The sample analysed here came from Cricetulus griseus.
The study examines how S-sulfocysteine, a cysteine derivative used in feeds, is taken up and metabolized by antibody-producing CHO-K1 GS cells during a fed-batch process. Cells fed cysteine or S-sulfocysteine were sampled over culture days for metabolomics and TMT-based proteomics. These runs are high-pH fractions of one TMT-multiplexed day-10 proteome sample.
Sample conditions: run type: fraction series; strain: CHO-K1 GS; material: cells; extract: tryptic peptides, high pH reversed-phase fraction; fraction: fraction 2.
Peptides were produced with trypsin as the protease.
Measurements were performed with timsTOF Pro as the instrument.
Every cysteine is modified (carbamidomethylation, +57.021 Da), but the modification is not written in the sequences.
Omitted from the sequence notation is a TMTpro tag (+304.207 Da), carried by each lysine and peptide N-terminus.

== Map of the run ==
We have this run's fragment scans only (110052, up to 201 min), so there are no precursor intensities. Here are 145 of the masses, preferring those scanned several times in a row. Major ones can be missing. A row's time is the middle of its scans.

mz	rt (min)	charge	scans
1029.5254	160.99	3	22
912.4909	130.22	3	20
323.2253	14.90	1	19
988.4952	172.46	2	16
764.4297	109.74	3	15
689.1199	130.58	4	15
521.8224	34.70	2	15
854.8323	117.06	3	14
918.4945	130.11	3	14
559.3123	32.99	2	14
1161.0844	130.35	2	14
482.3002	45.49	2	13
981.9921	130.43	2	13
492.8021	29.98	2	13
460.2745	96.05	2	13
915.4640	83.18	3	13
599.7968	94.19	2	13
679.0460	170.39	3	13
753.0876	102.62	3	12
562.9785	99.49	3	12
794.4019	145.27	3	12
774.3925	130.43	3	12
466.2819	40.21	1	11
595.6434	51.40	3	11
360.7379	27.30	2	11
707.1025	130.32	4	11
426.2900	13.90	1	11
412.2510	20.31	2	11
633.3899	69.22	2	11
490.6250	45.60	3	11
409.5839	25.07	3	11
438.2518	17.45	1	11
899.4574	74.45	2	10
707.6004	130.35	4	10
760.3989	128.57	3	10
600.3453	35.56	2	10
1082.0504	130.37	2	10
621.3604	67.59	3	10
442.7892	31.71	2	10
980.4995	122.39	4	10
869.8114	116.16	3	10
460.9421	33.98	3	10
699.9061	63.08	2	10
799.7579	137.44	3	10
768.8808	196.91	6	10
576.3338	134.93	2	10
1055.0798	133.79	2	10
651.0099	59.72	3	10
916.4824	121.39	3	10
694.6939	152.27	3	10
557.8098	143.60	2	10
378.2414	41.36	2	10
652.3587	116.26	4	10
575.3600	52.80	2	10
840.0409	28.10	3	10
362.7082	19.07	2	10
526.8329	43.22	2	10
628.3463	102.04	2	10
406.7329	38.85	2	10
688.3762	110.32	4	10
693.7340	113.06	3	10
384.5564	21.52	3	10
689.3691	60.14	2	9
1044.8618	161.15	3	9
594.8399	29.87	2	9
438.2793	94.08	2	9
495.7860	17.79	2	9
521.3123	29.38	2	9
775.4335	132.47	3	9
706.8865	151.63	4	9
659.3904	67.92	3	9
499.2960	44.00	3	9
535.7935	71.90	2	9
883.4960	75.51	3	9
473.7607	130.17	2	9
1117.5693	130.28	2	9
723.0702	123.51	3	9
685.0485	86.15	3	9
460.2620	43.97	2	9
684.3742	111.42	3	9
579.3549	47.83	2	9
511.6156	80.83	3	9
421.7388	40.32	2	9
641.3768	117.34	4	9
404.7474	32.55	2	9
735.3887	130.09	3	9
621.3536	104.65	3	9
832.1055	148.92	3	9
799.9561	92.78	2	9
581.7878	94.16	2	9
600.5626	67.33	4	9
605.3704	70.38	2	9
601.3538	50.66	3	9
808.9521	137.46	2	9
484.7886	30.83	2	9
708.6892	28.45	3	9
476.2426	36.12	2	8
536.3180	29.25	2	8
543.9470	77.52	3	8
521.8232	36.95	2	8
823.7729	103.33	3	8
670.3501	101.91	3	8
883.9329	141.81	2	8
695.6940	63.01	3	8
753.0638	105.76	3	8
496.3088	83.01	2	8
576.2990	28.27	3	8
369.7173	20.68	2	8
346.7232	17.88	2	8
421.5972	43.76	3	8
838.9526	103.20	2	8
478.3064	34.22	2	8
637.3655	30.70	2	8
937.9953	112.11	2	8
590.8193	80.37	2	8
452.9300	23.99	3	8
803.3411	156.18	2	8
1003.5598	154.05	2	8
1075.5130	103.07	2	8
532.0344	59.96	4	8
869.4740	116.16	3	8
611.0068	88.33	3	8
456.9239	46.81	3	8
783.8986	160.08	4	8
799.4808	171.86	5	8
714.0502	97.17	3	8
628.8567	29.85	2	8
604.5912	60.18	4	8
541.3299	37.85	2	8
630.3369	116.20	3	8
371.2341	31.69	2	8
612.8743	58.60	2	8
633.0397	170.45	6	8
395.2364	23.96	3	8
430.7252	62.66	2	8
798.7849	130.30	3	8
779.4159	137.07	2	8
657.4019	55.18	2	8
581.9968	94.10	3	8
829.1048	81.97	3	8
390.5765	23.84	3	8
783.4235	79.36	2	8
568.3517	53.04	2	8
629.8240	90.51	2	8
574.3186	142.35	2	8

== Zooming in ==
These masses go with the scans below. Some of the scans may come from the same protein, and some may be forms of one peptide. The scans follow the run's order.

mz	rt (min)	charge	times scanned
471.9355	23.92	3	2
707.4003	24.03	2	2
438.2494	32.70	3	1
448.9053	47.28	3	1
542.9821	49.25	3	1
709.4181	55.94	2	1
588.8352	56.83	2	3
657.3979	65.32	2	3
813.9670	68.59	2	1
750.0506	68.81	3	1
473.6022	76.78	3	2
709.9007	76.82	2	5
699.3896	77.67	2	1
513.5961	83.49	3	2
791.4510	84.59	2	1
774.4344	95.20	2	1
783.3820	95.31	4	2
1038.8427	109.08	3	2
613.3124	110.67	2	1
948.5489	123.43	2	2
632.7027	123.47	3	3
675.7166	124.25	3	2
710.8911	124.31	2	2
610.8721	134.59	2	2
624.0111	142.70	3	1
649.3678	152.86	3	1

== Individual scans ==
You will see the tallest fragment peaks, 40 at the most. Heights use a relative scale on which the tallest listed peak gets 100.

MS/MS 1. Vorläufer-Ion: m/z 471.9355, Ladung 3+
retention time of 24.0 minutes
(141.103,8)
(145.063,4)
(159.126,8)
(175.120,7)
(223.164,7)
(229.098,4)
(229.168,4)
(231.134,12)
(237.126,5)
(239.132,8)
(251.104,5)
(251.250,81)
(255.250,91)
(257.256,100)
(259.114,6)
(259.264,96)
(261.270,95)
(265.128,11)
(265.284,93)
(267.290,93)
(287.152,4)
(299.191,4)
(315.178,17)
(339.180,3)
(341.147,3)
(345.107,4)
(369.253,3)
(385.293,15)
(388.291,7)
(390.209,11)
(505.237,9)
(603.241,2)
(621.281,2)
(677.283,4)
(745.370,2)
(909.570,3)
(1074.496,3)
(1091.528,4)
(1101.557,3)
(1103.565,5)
Peaks accounted for:
* 175.120 = y1
* 390.209 = y3
* 505.237 = y4
* 677.283 = y6
* 909.570 = b3
* 603.241 = y5-NH3
Match: KGDDQSR [fairly confident]

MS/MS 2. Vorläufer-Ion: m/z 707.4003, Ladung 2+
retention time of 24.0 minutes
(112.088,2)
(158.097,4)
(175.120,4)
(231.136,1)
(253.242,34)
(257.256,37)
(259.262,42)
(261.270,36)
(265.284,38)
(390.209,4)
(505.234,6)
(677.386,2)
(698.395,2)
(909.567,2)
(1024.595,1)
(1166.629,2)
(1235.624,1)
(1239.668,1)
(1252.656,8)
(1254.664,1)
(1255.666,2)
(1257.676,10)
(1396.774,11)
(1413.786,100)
The same neutral mass as scan 1, in a different charge state and at about the same time. Recurring here: that scan's b3, y1, y3 and y4.
Peaks accounted for:
* 175.120 = y1
* 390.209 = y3
* 505.234 = y4
* 909.567 = b3
* 1024.595 = b4
* 1239.668 = b6
* 698.395 = precursor-H2O++
* 1413.786 = precursor
* 112.088 = immonium R-NH3
Match: KGDDQSR [fairly confident]

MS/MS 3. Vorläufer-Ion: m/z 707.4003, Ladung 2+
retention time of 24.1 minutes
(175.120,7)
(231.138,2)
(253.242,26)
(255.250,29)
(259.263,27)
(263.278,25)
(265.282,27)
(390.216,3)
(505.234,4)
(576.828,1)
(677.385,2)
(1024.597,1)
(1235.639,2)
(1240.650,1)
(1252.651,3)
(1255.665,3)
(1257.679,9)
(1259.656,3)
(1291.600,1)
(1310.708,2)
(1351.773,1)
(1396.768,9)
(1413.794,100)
Same precursor as scan 2 and at about the same time. Shared peaks include scan 2's b4, y1, y3 and y4.
Peaks accounted for:
* 175.120 = y1
* 390.216 = y3
* 505.234 = y4
* 1024.597 = b4
* 576.828 = b5++
* 1413.794 = precursor
Match: KGDDQSR [fairly confident]

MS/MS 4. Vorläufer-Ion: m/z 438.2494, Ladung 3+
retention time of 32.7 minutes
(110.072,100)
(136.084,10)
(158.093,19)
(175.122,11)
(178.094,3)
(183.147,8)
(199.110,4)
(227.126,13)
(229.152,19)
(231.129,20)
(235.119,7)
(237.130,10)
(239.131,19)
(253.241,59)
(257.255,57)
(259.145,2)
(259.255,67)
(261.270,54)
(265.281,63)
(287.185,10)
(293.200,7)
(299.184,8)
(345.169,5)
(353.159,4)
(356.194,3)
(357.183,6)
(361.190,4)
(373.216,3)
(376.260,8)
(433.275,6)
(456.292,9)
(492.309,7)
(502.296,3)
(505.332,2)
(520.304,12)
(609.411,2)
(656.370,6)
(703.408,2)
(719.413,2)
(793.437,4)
Peaks accounted for:
* 175.122 = y1
* 456.292 = y4
* 656.370 = y6
* 793.437 = y7
* 433.275 = b2
* 520.304 = b3
* 158.093 = y1-NH3
* 502.296 = b3-H2O
* 492.309 = a3
* 353.159 = internal GSHA
* 110.072 = immonium H
Match: AGSHAEPLAR [confident]

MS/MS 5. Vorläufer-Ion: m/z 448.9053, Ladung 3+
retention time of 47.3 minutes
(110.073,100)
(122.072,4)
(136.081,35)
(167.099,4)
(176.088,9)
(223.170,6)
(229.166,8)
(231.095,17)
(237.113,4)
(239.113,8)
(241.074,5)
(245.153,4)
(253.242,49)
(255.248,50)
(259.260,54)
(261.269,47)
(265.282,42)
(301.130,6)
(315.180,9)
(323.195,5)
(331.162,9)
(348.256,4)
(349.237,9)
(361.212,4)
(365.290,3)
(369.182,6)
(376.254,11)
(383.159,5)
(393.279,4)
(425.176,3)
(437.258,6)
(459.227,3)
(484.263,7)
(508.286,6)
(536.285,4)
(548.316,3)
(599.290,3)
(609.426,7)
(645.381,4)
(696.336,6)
Peaks accounted for:
* 484.263 = y4
* 599.290 = y5
* 696.336 = y6
* 376.254 = b1
* 536.285 = b2
* 348.256 = a1
* 508.286 = a2
* 425.176 = internal DAHT
* 110.073 = immonium H
Match: ACLPDAHTR [confident]

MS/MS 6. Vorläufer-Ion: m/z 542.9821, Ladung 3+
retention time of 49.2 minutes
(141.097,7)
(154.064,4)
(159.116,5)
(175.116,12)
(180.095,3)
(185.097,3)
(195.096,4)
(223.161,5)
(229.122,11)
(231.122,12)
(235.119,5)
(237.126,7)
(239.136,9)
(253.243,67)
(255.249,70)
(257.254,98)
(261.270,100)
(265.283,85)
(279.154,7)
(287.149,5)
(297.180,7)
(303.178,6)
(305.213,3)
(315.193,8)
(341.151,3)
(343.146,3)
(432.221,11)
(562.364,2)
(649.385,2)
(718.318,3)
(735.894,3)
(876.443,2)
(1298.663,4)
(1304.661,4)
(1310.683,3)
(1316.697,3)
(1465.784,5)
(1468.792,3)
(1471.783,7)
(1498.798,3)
Peaks accounted for:
* 175.116 = y1
* 303.178 = y2
* 432.221 = y3
* 305.213 = tag ion
Match: IKETDEQR [fairly confident]

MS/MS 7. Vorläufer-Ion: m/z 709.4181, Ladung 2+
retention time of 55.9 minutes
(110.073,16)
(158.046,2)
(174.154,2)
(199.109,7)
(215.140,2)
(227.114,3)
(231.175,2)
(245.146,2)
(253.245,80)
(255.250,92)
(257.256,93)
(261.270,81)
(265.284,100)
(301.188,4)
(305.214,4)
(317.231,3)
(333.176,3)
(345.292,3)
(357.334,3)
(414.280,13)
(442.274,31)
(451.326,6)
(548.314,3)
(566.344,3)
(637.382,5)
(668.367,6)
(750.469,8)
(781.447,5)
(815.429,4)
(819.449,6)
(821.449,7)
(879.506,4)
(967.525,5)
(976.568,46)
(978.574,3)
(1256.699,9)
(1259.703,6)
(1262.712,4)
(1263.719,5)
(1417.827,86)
Peaks accounted for:
* 451.326 = y1
* 566.344 = y2
* 637.382 = y3
* 750.469 = y4
* 879.506 = y5
* 976.568 = y6
* 442.274 = b1
* 668.367 = b3
* 781.447 = b4
* 967.525 = b6
* 414.280 = a1
* 1417.827 = precursor
* 110.073 = immonium H
* 305.214 = tag ion
Match: HPELADK [confident]

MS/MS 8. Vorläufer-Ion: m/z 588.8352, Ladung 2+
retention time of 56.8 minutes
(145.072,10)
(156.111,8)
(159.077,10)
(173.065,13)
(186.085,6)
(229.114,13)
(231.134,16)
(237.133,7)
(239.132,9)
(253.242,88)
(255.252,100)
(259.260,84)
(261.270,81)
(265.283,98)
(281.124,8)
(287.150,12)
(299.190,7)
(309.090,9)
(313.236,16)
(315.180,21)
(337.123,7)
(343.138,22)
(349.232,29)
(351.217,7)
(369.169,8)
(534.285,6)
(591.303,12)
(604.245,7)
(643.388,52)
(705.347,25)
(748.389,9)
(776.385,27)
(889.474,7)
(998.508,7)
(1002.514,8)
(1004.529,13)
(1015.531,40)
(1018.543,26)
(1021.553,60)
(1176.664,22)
Peaks accounted for:
* 643.388 = y6
* 534.285 = b2
* 591.303 = b3
* 705.347 = b4
* 776.385 = b5
* 889.474 = b6
* 748.389 = a5
* 1176.664 = precursor
Match: NDGNAILR [leaning]

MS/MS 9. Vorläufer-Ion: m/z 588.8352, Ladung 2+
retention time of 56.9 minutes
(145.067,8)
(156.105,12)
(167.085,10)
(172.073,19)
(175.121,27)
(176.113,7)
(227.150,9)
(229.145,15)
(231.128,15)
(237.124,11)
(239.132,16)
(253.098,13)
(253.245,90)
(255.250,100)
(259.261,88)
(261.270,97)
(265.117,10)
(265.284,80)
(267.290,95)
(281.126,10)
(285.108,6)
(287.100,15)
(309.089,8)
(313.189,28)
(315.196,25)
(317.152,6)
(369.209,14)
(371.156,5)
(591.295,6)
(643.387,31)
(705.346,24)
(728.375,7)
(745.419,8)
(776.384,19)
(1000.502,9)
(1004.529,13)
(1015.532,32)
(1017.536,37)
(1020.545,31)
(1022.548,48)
Peaks accounted for:
* 175.121 = y1
* 643.387 = y6
* 705.346 = b4
* 776.384 = b5
Match: NDGNAILR [fairly confident]

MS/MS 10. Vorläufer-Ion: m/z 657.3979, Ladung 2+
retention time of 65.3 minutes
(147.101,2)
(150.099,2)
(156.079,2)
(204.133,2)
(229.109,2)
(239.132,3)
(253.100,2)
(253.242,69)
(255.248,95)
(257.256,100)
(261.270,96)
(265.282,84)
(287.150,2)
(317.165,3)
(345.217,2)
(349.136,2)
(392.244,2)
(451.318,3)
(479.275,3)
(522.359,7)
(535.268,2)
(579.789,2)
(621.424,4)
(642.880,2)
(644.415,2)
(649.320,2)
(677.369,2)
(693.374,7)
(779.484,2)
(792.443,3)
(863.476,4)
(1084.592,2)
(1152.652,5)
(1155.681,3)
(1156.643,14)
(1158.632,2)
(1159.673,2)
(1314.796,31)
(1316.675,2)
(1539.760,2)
Peaks accounted for:
* 451.318 = y1
* 522.359 = y2
* 621.424 = y3
* 392.244 = b1
* 479.275 = b2
* 693.374 = b4
* 792.443 = b5
* 863.476 = b6
Match: SSVDVAK [fairly confident]

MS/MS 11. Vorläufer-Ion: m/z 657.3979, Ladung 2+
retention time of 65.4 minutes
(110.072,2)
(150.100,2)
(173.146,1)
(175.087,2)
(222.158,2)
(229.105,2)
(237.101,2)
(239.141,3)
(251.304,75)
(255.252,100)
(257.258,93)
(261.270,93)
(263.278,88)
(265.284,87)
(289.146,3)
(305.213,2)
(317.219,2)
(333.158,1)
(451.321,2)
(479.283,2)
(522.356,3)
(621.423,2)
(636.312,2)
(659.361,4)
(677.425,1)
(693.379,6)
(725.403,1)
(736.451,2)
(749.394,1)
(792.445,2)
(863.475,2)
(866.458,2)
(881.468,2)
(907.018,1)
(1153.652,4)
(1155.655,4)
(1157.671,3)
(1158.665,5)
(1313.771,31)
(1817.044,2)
Same precursor as scan 10 and at about the same time. Recurring here: scan 10's b2, b4, b5, b6, y1, y2 and y3.
Peaks accounted for:
* 451.321 = y1
* 522.356 = y2
* 621.423 = y3
* 736.451 = y4
* 479.283 = b2
* 693.379 = b4
* 792.445 = b5
* 863.475 = b6
* 305.213 = tag ion
Match: SSVDVAK [fairly confident]

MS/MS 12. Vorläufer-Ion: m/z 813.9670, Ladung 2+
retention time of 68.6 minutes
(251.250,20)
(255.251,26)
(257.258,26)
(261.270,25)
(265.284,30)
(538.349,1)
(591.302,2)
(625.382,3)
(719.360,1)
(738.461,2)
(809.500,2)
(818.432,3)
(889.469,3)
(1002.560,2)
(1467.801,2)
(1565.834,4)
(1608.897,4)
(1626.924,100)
Peaks accounted for:
* 538.349 = y2
* 625.382 = y3
* 738.461 = y4
* 809.500 = y5
* 591.302 = b3
* 719.360 = b4
* 818.432 = b5
* 889.469 = b6
* 1002.560 = b7
* 1626.924 = precursor
Match: GNDQVAISSK [fairly confident]

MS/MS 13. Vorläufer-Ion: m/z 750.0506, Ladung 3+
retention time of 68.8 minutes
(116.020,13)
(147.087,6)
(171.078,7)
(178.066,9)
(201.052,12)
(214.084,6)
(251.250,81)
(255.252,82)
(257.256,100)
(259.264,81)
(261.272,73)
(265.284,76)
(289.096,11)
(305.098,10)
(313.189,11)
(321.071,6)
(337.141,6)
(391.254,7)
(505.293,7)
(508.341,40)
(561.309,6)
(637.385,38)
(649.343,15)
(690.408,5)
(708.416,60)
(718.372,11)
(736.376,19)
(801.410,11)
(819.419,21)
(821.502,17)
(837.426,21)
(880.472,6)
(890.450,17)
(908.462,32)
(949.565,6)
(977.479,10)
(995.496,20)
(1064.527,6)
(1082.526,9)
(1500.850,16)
Peaks accounted for:
* 508.341 = y2
* 637.385 = y3
* 708.416 = y4
* 821.502 = y5
* 949.565 = y6
* 505.293 = b2
* 649.343 = b4
* 736.376 = b5
* 837.426 = b6
* 908.462 = b7
* 995.496 = b8
* 1082.526 = b9
* 690.408 = y4-H2O
* 718.372 = b5-H2O
* 819.419 = b6-H2O
* 890.450 = b7-H2O
* 977.479 = b8-H2O
* 1064.527 = b9-H2O
* 880.472 = a7
* 313.189 = internal QLA
Match: AEGSSTASSGCQLAEGK [confident]

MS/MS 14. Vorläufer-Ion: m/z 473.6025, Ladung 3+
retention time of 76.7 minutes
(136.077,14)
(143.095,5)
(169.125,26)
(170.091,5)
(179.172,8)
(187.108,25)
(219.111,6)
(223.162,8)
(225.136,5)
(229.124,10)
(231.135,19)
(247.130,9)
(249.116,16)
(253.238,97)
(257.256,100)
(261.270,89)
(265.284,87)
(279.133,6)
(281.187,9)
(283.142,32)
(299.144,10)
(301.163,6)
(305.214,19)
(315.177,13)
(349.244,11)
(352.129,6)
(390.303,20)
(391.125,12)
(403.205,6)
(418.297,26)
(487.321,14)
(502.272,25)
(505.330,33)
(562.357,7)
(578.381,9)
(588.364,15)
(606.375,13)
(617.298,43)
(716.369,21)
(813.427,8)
Peaks accounted for:
* 403.205 = y3
* 502.272 = y4
* 617.298 = y5
* 716.369 = y6
* 813.427 = y7
* 418.297 = b1
* 505.330 = b2
* 606.375 = b3
* 487.321 = b2-H2O
* 588.364 = b3-H2O
* 390.303 = a1
* 578.381 = a3
* 305.214 = tag ion
Match: ISTPVDVNNR [confident]

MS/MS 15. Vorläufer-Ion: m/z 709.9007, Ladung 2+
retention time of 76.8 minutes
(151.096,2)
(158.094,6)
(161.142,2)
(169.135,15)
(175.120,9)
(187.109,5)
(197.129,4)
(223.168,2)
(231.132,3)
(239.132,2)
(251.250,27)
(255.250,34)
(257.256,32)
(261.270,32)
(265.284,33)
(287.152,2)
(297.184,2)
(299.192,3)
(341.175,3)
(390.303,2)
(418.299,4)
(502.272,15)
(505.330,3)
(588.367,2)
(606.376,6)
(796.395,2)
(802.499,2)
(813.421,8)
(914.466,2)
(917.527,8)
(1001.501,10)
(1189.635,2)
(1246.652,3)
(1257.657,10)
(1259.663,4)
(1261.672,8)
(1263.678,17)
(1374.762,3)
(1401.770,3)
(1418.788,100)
The same neutral mass as scan 14, at another charge and at about the same time. Shared peaks include scan 14's b1, b2, b3, y4 and y7.
Peaks accounted for:
* 175.120 = y1
* 502.272 = y4
* 813.421 = y7
* 914.466 = y8
* 1001.501 = y9
* 418.299 = b1
* 505.330 = b2
* 606.376 = b3
* 802.499 = b5
* 917.527 = b6
* 158.094 = y1-NH3
* 796.395 = y7-NH3
* 588.367 = b3-H2O
* 390.303 = a1
* 1418.788 = precursor
Match: ISTPVDVNNR [confident]

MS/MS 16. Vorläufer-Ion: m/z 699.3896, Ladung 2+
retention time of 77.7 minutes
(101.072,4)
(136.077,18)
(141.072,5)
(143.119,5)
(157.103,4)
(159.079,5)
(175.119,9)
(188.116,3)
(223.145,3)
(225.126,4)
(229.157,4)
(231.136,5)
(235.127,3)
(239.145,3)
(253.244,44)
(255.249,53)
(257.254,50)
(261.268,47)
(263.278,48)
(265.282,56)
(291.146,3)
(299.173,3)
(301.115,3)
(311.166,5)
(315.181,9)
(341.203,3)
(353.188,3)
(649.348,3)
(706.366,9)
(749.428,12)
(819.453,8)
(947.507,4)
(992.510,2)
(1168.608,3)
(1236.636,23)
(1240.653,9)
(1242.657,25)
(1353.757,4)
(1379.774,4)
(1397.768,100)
Peaks accounted for:
* 175.119 = y1
* 749.428 = y6
* 992.510 = y8
* 649.348 = b3
* 706.366 = b4
* 819.453 = b5
* 947.507 = b6
* 1397.768 = precursor
* 101.072 = immonium Q
* 136.077 = immonium Y
Match: TNEGIQYLR [fairly confident]

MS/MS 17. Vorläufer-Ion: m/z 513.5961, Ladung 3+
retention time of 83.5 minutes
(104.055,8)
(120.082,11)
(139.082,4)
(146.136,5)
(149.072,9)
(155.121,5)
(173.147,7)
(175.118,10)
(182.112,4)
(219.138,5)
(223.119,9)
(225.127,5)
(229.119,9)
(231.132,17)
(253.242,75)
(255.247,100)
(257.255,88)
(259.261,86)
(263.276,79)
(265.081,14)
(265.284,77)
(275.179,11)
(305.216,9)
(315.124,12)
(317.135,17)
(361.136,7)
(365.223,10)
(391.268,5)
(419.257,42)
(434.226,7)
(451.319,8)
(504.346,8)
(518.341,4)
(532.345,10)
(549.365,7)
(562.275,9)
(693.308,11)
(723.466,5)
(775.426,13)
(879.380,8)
Peaks accounted for:
* 175.118 = y1
* 434.226 = y3
* 562.275 = y4
* 693.308 = y5
* 879.380 = y7
* 419.257 = b1
* 532.345 = b2
* 775.426 = b4
* 391.268 = a1
* 504.346 = a2
* 104.055 = immonium M
* 305.216 = tag ion
Match: NLQDAMQVCR [confident]

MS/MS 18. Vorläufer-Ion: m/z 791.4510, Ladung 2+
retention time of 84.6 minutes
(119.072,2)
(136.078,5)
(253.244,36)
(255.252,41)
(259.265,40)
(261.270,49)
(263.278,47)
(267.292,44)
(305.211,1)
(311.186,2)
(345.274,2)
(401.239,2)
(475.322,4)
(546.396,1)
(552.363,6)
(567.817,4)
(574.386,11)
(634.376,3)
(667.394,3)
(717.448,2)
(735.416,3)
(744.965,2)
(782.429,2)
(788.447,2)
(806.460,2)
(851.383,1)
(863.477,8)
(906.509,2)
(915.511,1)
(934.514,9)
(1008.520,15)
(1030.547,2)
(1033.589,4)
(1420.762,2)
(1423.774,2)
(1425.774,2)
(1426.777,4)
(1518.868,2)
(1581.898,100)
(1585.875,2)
Peaks accounted for:
* 552.363 = y2
* 667.394 = y3
* 782.429 = y4
* 1008.520 = y6
* 475.322 = b2
* 574.386 = b3
* 915.511 = b6
* 1030.547 = b7
* 546.396 = a3
* 1581.898 = precursor
Match: GLVPEDDTK [fairly confident]

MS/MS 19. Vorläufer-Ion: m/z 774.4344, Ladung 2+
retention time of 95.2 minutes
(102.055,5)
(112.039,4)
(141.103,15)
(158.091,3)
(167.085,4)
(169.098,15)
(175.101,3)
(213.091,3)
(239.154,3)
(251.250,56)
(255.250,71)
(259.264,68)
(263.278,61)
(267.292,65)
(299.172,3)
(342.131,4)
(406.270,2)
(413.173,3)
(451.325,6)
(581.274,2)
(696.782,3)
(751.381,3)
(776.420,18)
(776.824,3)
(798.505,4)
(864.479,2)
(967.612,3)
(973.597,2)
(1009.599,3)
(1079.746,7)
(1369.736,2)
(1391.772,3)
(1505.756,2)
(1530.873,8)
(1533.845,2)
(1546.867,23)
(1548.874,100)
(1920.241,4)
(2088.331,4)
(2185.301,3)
Peaks accounted for: nothing assigned
Match: unidentified

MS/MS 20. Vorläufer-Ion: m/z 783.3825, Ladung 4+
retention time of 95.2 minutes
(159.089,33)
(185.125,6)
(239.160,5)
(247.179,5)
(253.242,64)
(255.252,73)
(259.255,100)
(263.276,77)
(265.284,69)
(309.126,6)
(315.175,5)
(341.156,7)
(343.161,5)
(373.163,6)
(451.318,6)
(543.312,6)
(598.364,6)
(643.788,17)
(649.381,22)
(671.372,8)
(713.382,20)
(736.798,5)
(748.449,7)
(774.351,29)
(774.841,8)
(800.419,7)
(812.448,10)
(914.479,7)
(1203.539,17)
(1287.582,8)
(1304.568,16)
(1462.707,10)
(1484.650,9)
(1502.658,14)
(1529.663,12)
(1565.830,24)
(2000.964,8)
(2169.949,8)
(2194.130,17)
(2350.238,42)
Peaks accounted for:
* 451.318 = y1
* 598.364 = y2
* 713.382 = y3
* 812.448 = y4
* 543.312 = b2
* 671.372 = b3
* 800.419 = b4
* 914.479 = b5
* 1203.539 = b7
* 1304.568 = b8
* 774.351 = b10++
* 649.381 = y3-CH4SO
* 748.449 = y4-CH4SO
* 1565.830 = y12-H2O
* 1287.582 = b8-NH3
* 643.788 = b8-H2O++
* 1529.663 = b10-H2O
* 159.089 = immonium W
Match: HTQENCETWGVNGETGTLVDM[+15.9949]K [confident]

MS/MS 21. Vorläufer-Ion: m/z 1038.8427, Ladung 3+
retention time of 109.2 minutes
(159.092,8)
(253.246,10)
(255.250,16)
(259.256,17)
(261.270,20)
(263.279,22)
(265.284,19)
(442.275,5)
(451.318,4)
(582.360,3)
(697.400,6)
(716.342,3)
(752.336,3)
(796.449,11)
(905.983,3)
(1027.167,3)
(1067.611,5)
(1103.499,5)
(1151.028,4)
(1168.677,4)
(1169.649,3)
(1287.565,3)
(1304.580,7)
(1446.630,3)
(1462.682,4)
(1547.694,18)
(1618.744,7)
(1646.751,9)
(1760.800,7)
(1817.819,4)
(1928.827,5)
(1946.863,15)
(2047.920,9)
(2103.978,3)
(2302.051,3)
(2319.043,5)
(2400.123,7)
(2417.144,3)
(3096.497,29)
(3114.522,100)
Compared with scan 20, the neutral mass is about 15.99 Da lighter. The peaks in common include that scan's b8 and y1. Moved by the same mass: scan 20's y2 to 582.360, y3 to 697.400, y4 to 796.449.
Peaks accounted for:
* 451.318 = y1
* 582.360 = y2
* 697.400 = y3
* 796.449 = y4
* 1067.611 = y7
* 1168.677 = y8
* 905.983 = y14++
* 442.275 = b1
* 1304.580 = b8
* 1547.694 = b10
* 1646.751 = b11
* 1760.800 = b12
* 1817.819 = b13
* 1946.863 = b14
* 2047.920 = b15
* 1103.499 = b17++
* 2319.043 = b18
* 1287.565 = b8-NH3
* 1928.827 = b14-H2O
* 2302.051 = b18-NH3
* 1151.028 = b18-H2O++
* 2400.123 = b19-H2O
* 3114.522 = precursor
* 159.092 = immonium W
Match: HTQENCETWGVNGETGTLVDMK [confident]

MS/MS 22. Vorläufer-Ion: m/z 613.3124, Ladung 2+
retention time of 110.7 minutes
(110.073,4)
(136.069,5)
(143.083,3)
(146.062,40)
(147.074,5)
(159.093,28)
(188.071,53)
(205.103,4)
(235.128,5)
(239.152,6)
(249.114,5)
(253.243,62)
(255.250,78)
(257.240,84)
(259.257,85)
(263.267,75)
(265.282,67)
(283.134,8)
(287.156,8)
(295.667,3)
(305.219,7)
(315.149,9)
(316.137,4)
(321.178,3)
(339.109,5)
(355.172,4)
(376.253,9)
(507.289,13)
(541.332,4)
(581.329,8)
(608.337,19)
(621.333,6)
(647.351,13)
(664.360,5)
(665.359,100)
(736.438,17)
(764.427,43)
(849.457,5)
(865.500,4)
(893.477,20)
Peaks accounted for:
* 376.253 = b1
* 507.289 = b2
* 608.337 = b3
* 665.359 = b4
* 764.427 = b5
* 893.477 = b6
* 647.351 = b4-H2O
* 159.093 = immonium W
Match: AMTGVEQW [confident]

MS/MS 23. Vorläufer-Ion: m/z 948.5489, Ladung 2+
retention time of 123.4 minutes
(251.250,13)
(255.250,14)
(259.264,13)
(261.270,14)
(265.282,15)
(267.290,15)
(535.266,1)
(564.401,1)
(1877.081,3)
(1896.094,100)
Peaks accounted for:
* 564.401 = y2
* 535.266 = b2
* 1896.094 = precursor
Match: DDVGTGAGLLEIK [tentative]

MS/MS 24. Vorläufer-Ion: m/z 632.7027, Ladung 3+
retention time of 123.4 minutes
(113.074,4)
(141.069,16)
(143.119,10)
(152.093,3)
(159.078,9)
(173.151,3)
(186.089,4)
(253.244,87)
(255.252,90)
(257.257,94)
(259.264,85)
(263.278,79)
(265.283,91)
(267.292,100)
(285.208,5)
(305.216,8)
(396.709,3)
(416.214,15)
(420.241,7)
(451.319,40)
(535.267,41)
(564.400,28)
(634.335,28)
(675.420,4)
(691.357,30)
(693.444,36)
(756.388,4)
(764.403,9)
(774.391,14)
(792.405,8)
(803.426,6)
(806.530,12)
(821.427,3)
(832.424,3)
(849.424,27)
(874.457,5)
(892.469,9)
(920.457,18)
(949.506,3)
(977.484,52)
Peaks accounted for:
* 451.319 = y1
* 564.400 = y2
* 693.444 = y3
* 806.530 = y4
* 420.241 = b1
* 535.267 = b2
* 634.335 = b3
* 691.357 = b4
* 792.405 = b5
* 849.424 = b6
* 920.457 = b7
* 977.484 = b8
* 774.391 = b5-H2O
* 821.427 = a6
* 892.469 = a7
* 186.089 = internal GAG
* 305.216 = tag ion
Match: DDVGTGAGLLEIK [confident]

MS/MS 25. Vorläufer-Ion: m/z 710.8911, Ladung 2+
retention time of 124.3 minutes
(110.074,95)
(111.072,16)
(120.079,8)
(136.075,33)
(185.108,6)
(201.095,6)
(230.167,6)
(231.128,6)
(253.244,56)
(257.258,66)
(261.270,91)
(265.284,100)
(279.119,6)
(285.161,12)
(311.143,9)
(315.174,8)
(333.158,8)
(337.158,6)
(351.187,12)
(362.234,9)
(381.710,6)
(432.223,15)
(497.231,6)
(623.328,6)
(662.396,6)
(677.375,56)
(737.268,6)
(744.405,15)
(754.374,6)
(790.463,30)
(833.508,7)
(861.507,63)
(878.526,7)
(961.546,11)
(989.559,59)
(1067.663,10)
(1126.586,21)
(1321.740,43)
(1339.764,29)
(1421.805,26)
Peaks accounted for:
* 432.223 = y3
* 744.405 = y6
* 362.234 = b1
* 677.375 = b4
* 790.463 = b5
* 861.507 = b6
* 989.559 = b7
* 833.508 = a6
* 110.074 = immonium H
* 136.075 = immonium Y
Match: GISDLAQHYL [confident]

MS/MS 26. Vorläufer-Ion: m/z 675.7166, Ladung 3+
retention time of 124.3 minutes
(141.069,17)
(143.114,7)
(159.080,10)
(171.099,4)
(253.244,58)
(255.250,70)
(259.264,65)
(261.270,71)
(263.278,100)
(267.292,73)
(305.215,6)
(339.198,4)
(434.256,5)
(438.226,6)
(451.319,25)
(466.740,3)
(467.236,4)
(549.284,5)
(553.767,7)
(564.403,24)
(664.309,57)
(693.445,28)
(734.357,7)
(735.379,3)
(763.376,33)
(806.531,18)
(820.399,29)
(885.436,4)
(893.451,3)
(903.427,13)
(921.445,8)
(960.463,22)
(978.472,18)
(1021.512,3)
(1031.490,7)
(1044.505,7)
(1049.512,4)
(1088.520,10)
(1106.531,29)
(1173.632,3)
Against scan 24, this peptide measures about 129.04 Da heavier. The peaks in common include scan 24's y1, y2, y3 and y4. Moved by the same mass: that scan's b1 to 549.284 (b2 here), b2 to 664.309 (b3 here), b3 to 763.376 (b4 here), b4 to 820.399 (b5 here), b5 to 921.445 (b6 here).
Peaks accounted for:
* 451.319 = y1
* 564.403 = y2
* 693.445 = y3
* 806.531 = y4
* 434.256 = b1
* 549.284 = b2
* 664.309 = b3
* 763.376 = b4
* 820.399 = b5
* 921.445 = b6
* 978.472 = b7
* 1049.512 = b8
* 1106.531 = b9
* 903.427 = b6-H2O
* 960.463 = b7-H2O
* 1031.490 = b8-H2O
* 1088.520 = b9-H2O
* 735.379 = a4
* 893.451 = a6
* 1021.512 = a8
* 305.215 = tag ion
Match: EDDVGTGAGLLEIK [confident]

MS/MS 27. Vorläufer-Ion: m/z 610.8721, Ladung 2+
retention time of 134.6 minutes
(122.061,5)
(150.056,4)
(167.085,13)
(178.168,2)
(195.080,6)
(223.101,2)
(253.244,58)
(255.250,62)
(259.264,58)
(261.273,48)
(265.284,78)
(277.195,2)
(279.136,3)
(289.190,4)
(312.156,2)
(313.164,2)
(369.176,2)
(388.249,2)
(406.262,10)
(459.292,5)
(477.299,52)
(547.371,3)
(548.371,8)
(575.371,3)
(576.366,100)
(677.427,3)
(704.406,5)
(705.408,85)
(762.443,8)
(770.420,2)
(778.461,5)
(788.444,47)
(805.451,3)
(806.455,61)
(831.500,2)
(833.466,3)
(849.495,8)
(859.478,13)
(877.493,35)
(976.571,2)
Peaks accounted for:
* 406.262 = b1
* 477.299 = b2
* 576.366 = b3
* 705.408 = b4
* 806.455 = b5
* 877.493 = b6
* 459.292 = b2-H2O
* 788.444 = b5-H2O
* 859.478 = b6-H2O
* 548.371 = a3
* 778.461 = a5
* 849.495 = a6
Match: TAVETAVLL [confident]

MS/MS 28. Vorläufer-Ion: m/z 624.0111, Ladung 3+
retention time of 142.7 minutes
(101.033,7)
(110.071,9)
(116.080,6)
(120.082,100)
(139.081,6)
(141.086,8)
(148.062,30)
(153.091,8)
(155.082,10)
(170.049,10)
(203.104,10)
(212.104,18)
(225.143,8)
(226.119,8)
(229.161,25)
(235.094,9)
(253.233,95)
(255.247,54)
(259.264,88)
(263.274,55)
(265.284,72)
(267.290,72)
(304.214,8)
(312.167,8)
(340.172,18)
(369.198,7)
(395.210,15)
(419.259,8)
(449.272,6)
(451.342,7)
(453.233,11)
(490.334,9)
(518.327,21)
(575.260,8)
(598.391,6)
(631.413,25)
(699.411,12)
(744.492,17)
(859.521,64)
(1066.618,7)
Peaks accounted for:
* 148.062 = y1
* 235.094 = y2
* 419.259 = b1
* 518.327 = b2
* 631.413 = b3
* 744.492 = b4
* 859.521 = b5
* 1066.618 = b7-H2O
* 490.334 = a2
Match: NVLLDPQLVPGGGASE [fairly confident]

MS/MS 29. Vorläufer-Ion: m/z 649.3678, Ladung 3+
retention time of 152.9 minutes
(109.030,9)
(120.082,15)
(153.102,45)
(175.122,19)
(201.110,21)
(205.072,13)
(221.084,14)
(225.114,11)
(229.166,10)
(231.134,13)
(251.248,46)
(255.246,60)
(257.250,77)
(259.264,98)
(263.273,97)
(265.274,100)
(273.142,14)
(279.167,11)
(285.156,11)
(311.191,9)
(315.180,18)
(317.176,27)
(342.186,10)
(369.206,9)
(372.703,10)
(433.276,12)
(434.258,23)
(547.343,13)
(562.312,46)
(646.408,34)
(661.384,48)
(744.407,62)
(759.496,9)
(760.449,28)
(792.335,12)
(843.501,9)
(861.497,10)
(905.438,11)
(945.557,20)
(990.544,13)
Peaks accounted for:
* 175.122 = y1
* 744.407 = y6
* 372.703 = y6++
* 433.276 = b1
* 562.312 = b2
* 661.384 = b3
* 760.449 = b4
* 861.497 = b5
* 990.544 = b6
* 315.180 = y5-H2O++
* 843.501 = b5-H2O
* 342.186 = internal IPM
Match: QEVVTEVIPMLEVR [confident]

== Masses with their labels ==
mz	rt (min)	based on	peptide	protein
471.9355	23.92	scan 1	KGDDQSR	Cct3
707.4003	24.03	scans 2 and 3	KGDDQSR	Cct3
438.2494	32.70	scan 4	AGSHAEPLAR	Fam120a
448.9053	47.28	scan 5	ACLPDAHTR	Prorp
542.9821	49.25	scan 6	IKETDEQR	ERCC2
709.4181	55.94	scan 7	HPELADK	Rps10
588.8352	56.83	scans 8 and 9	NDGNAILR	Cct3
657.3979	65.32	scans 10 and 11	SSVDVAK	Prorp
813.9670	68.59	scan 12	GNDQVAISSK	ERCC2
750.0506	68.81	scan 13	AEGSSTASSGCQLAEGK	Fam120a
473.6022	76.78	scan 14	ISTPVDVNNR	Cct3
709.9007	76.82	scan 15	ISTPVDVNNR	Cct3
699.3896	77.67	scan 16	TNEGIQYLR	Rps10
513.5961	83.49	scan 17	NLQDAMQVCR	Cct3
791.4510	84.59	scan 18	GLVPEDDTK	Sf3a1
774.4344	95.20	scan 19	no label	-
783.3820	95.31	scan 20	HTQENCETWGVNGETGTLVDM[+15.9949]K	Cct3
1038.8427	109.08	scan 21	HTQENCETWGVNGETGTLVDMK	Cct3
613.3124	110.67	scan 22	AMTGVEQW	Cct3
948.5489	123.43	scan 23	DDVGTGAGLLEIK (uncertain)	Cct3, if the peptide is right
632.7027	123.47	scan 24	DDVGTGAGLLEIK	Cct3
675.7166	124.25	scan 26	EDDVGTGAGLLEIK	Cct3
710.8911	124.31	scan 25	GISDLAQHYL	Cct3
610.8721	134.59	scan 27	TAVETAVLL	Cct3
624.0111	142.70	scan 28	NVLLDPQLVPGGGASE	Cct3
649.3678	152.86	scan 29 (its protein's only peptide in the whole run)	QEVVTEVIPMLEVR	Stxbp5 (rests on one peptide)

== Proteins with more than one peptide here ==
- Scans 1, 2, 3, 9, 14, 15, 17, 20, 21, 22, 24, 25, 26, 27 and 28: 11 peptides of T-complex protein 1 subunit gamma (Cct3, G3HG83). These scans cover residues 61-68, 140-149, 295-304, 340-353, 390-415, 428-435, 470-491, 508-516 and 529-535 of its 545 residues. Scans 8 and 23 may belong here too.
- Scans 4 and 13: 2 peptides of Constitutive coactivator of PPAR-gamma-like protein 1 isoform X4 (Fam120a, A0A9J7FT24). These scans cover residues 483-492 and 501-517 of its 1119 residues.
- Scans 5, 10 and 11: 2 peptides of Mitochondrial ribonuclease P catalytic subunit (Prorp, A0A9J7G3S6). These scans cover residues 149-155 and 502-510 of its 585 residues.
- Scans 6 and 12: 2 peptides of General transcription and DNA repair factor IIH helicase subunit XPD (ERCC2, Q60452). These scans cover residues 273-280 and 498-507 of its 760 residues.
- Scans 7 and 16: 2 peptides of Small ribosomal subunit protein eS10 (Rps10, A0A3L7IM84). These scans cover residues 32-38 and 72-80 of its 165 residues.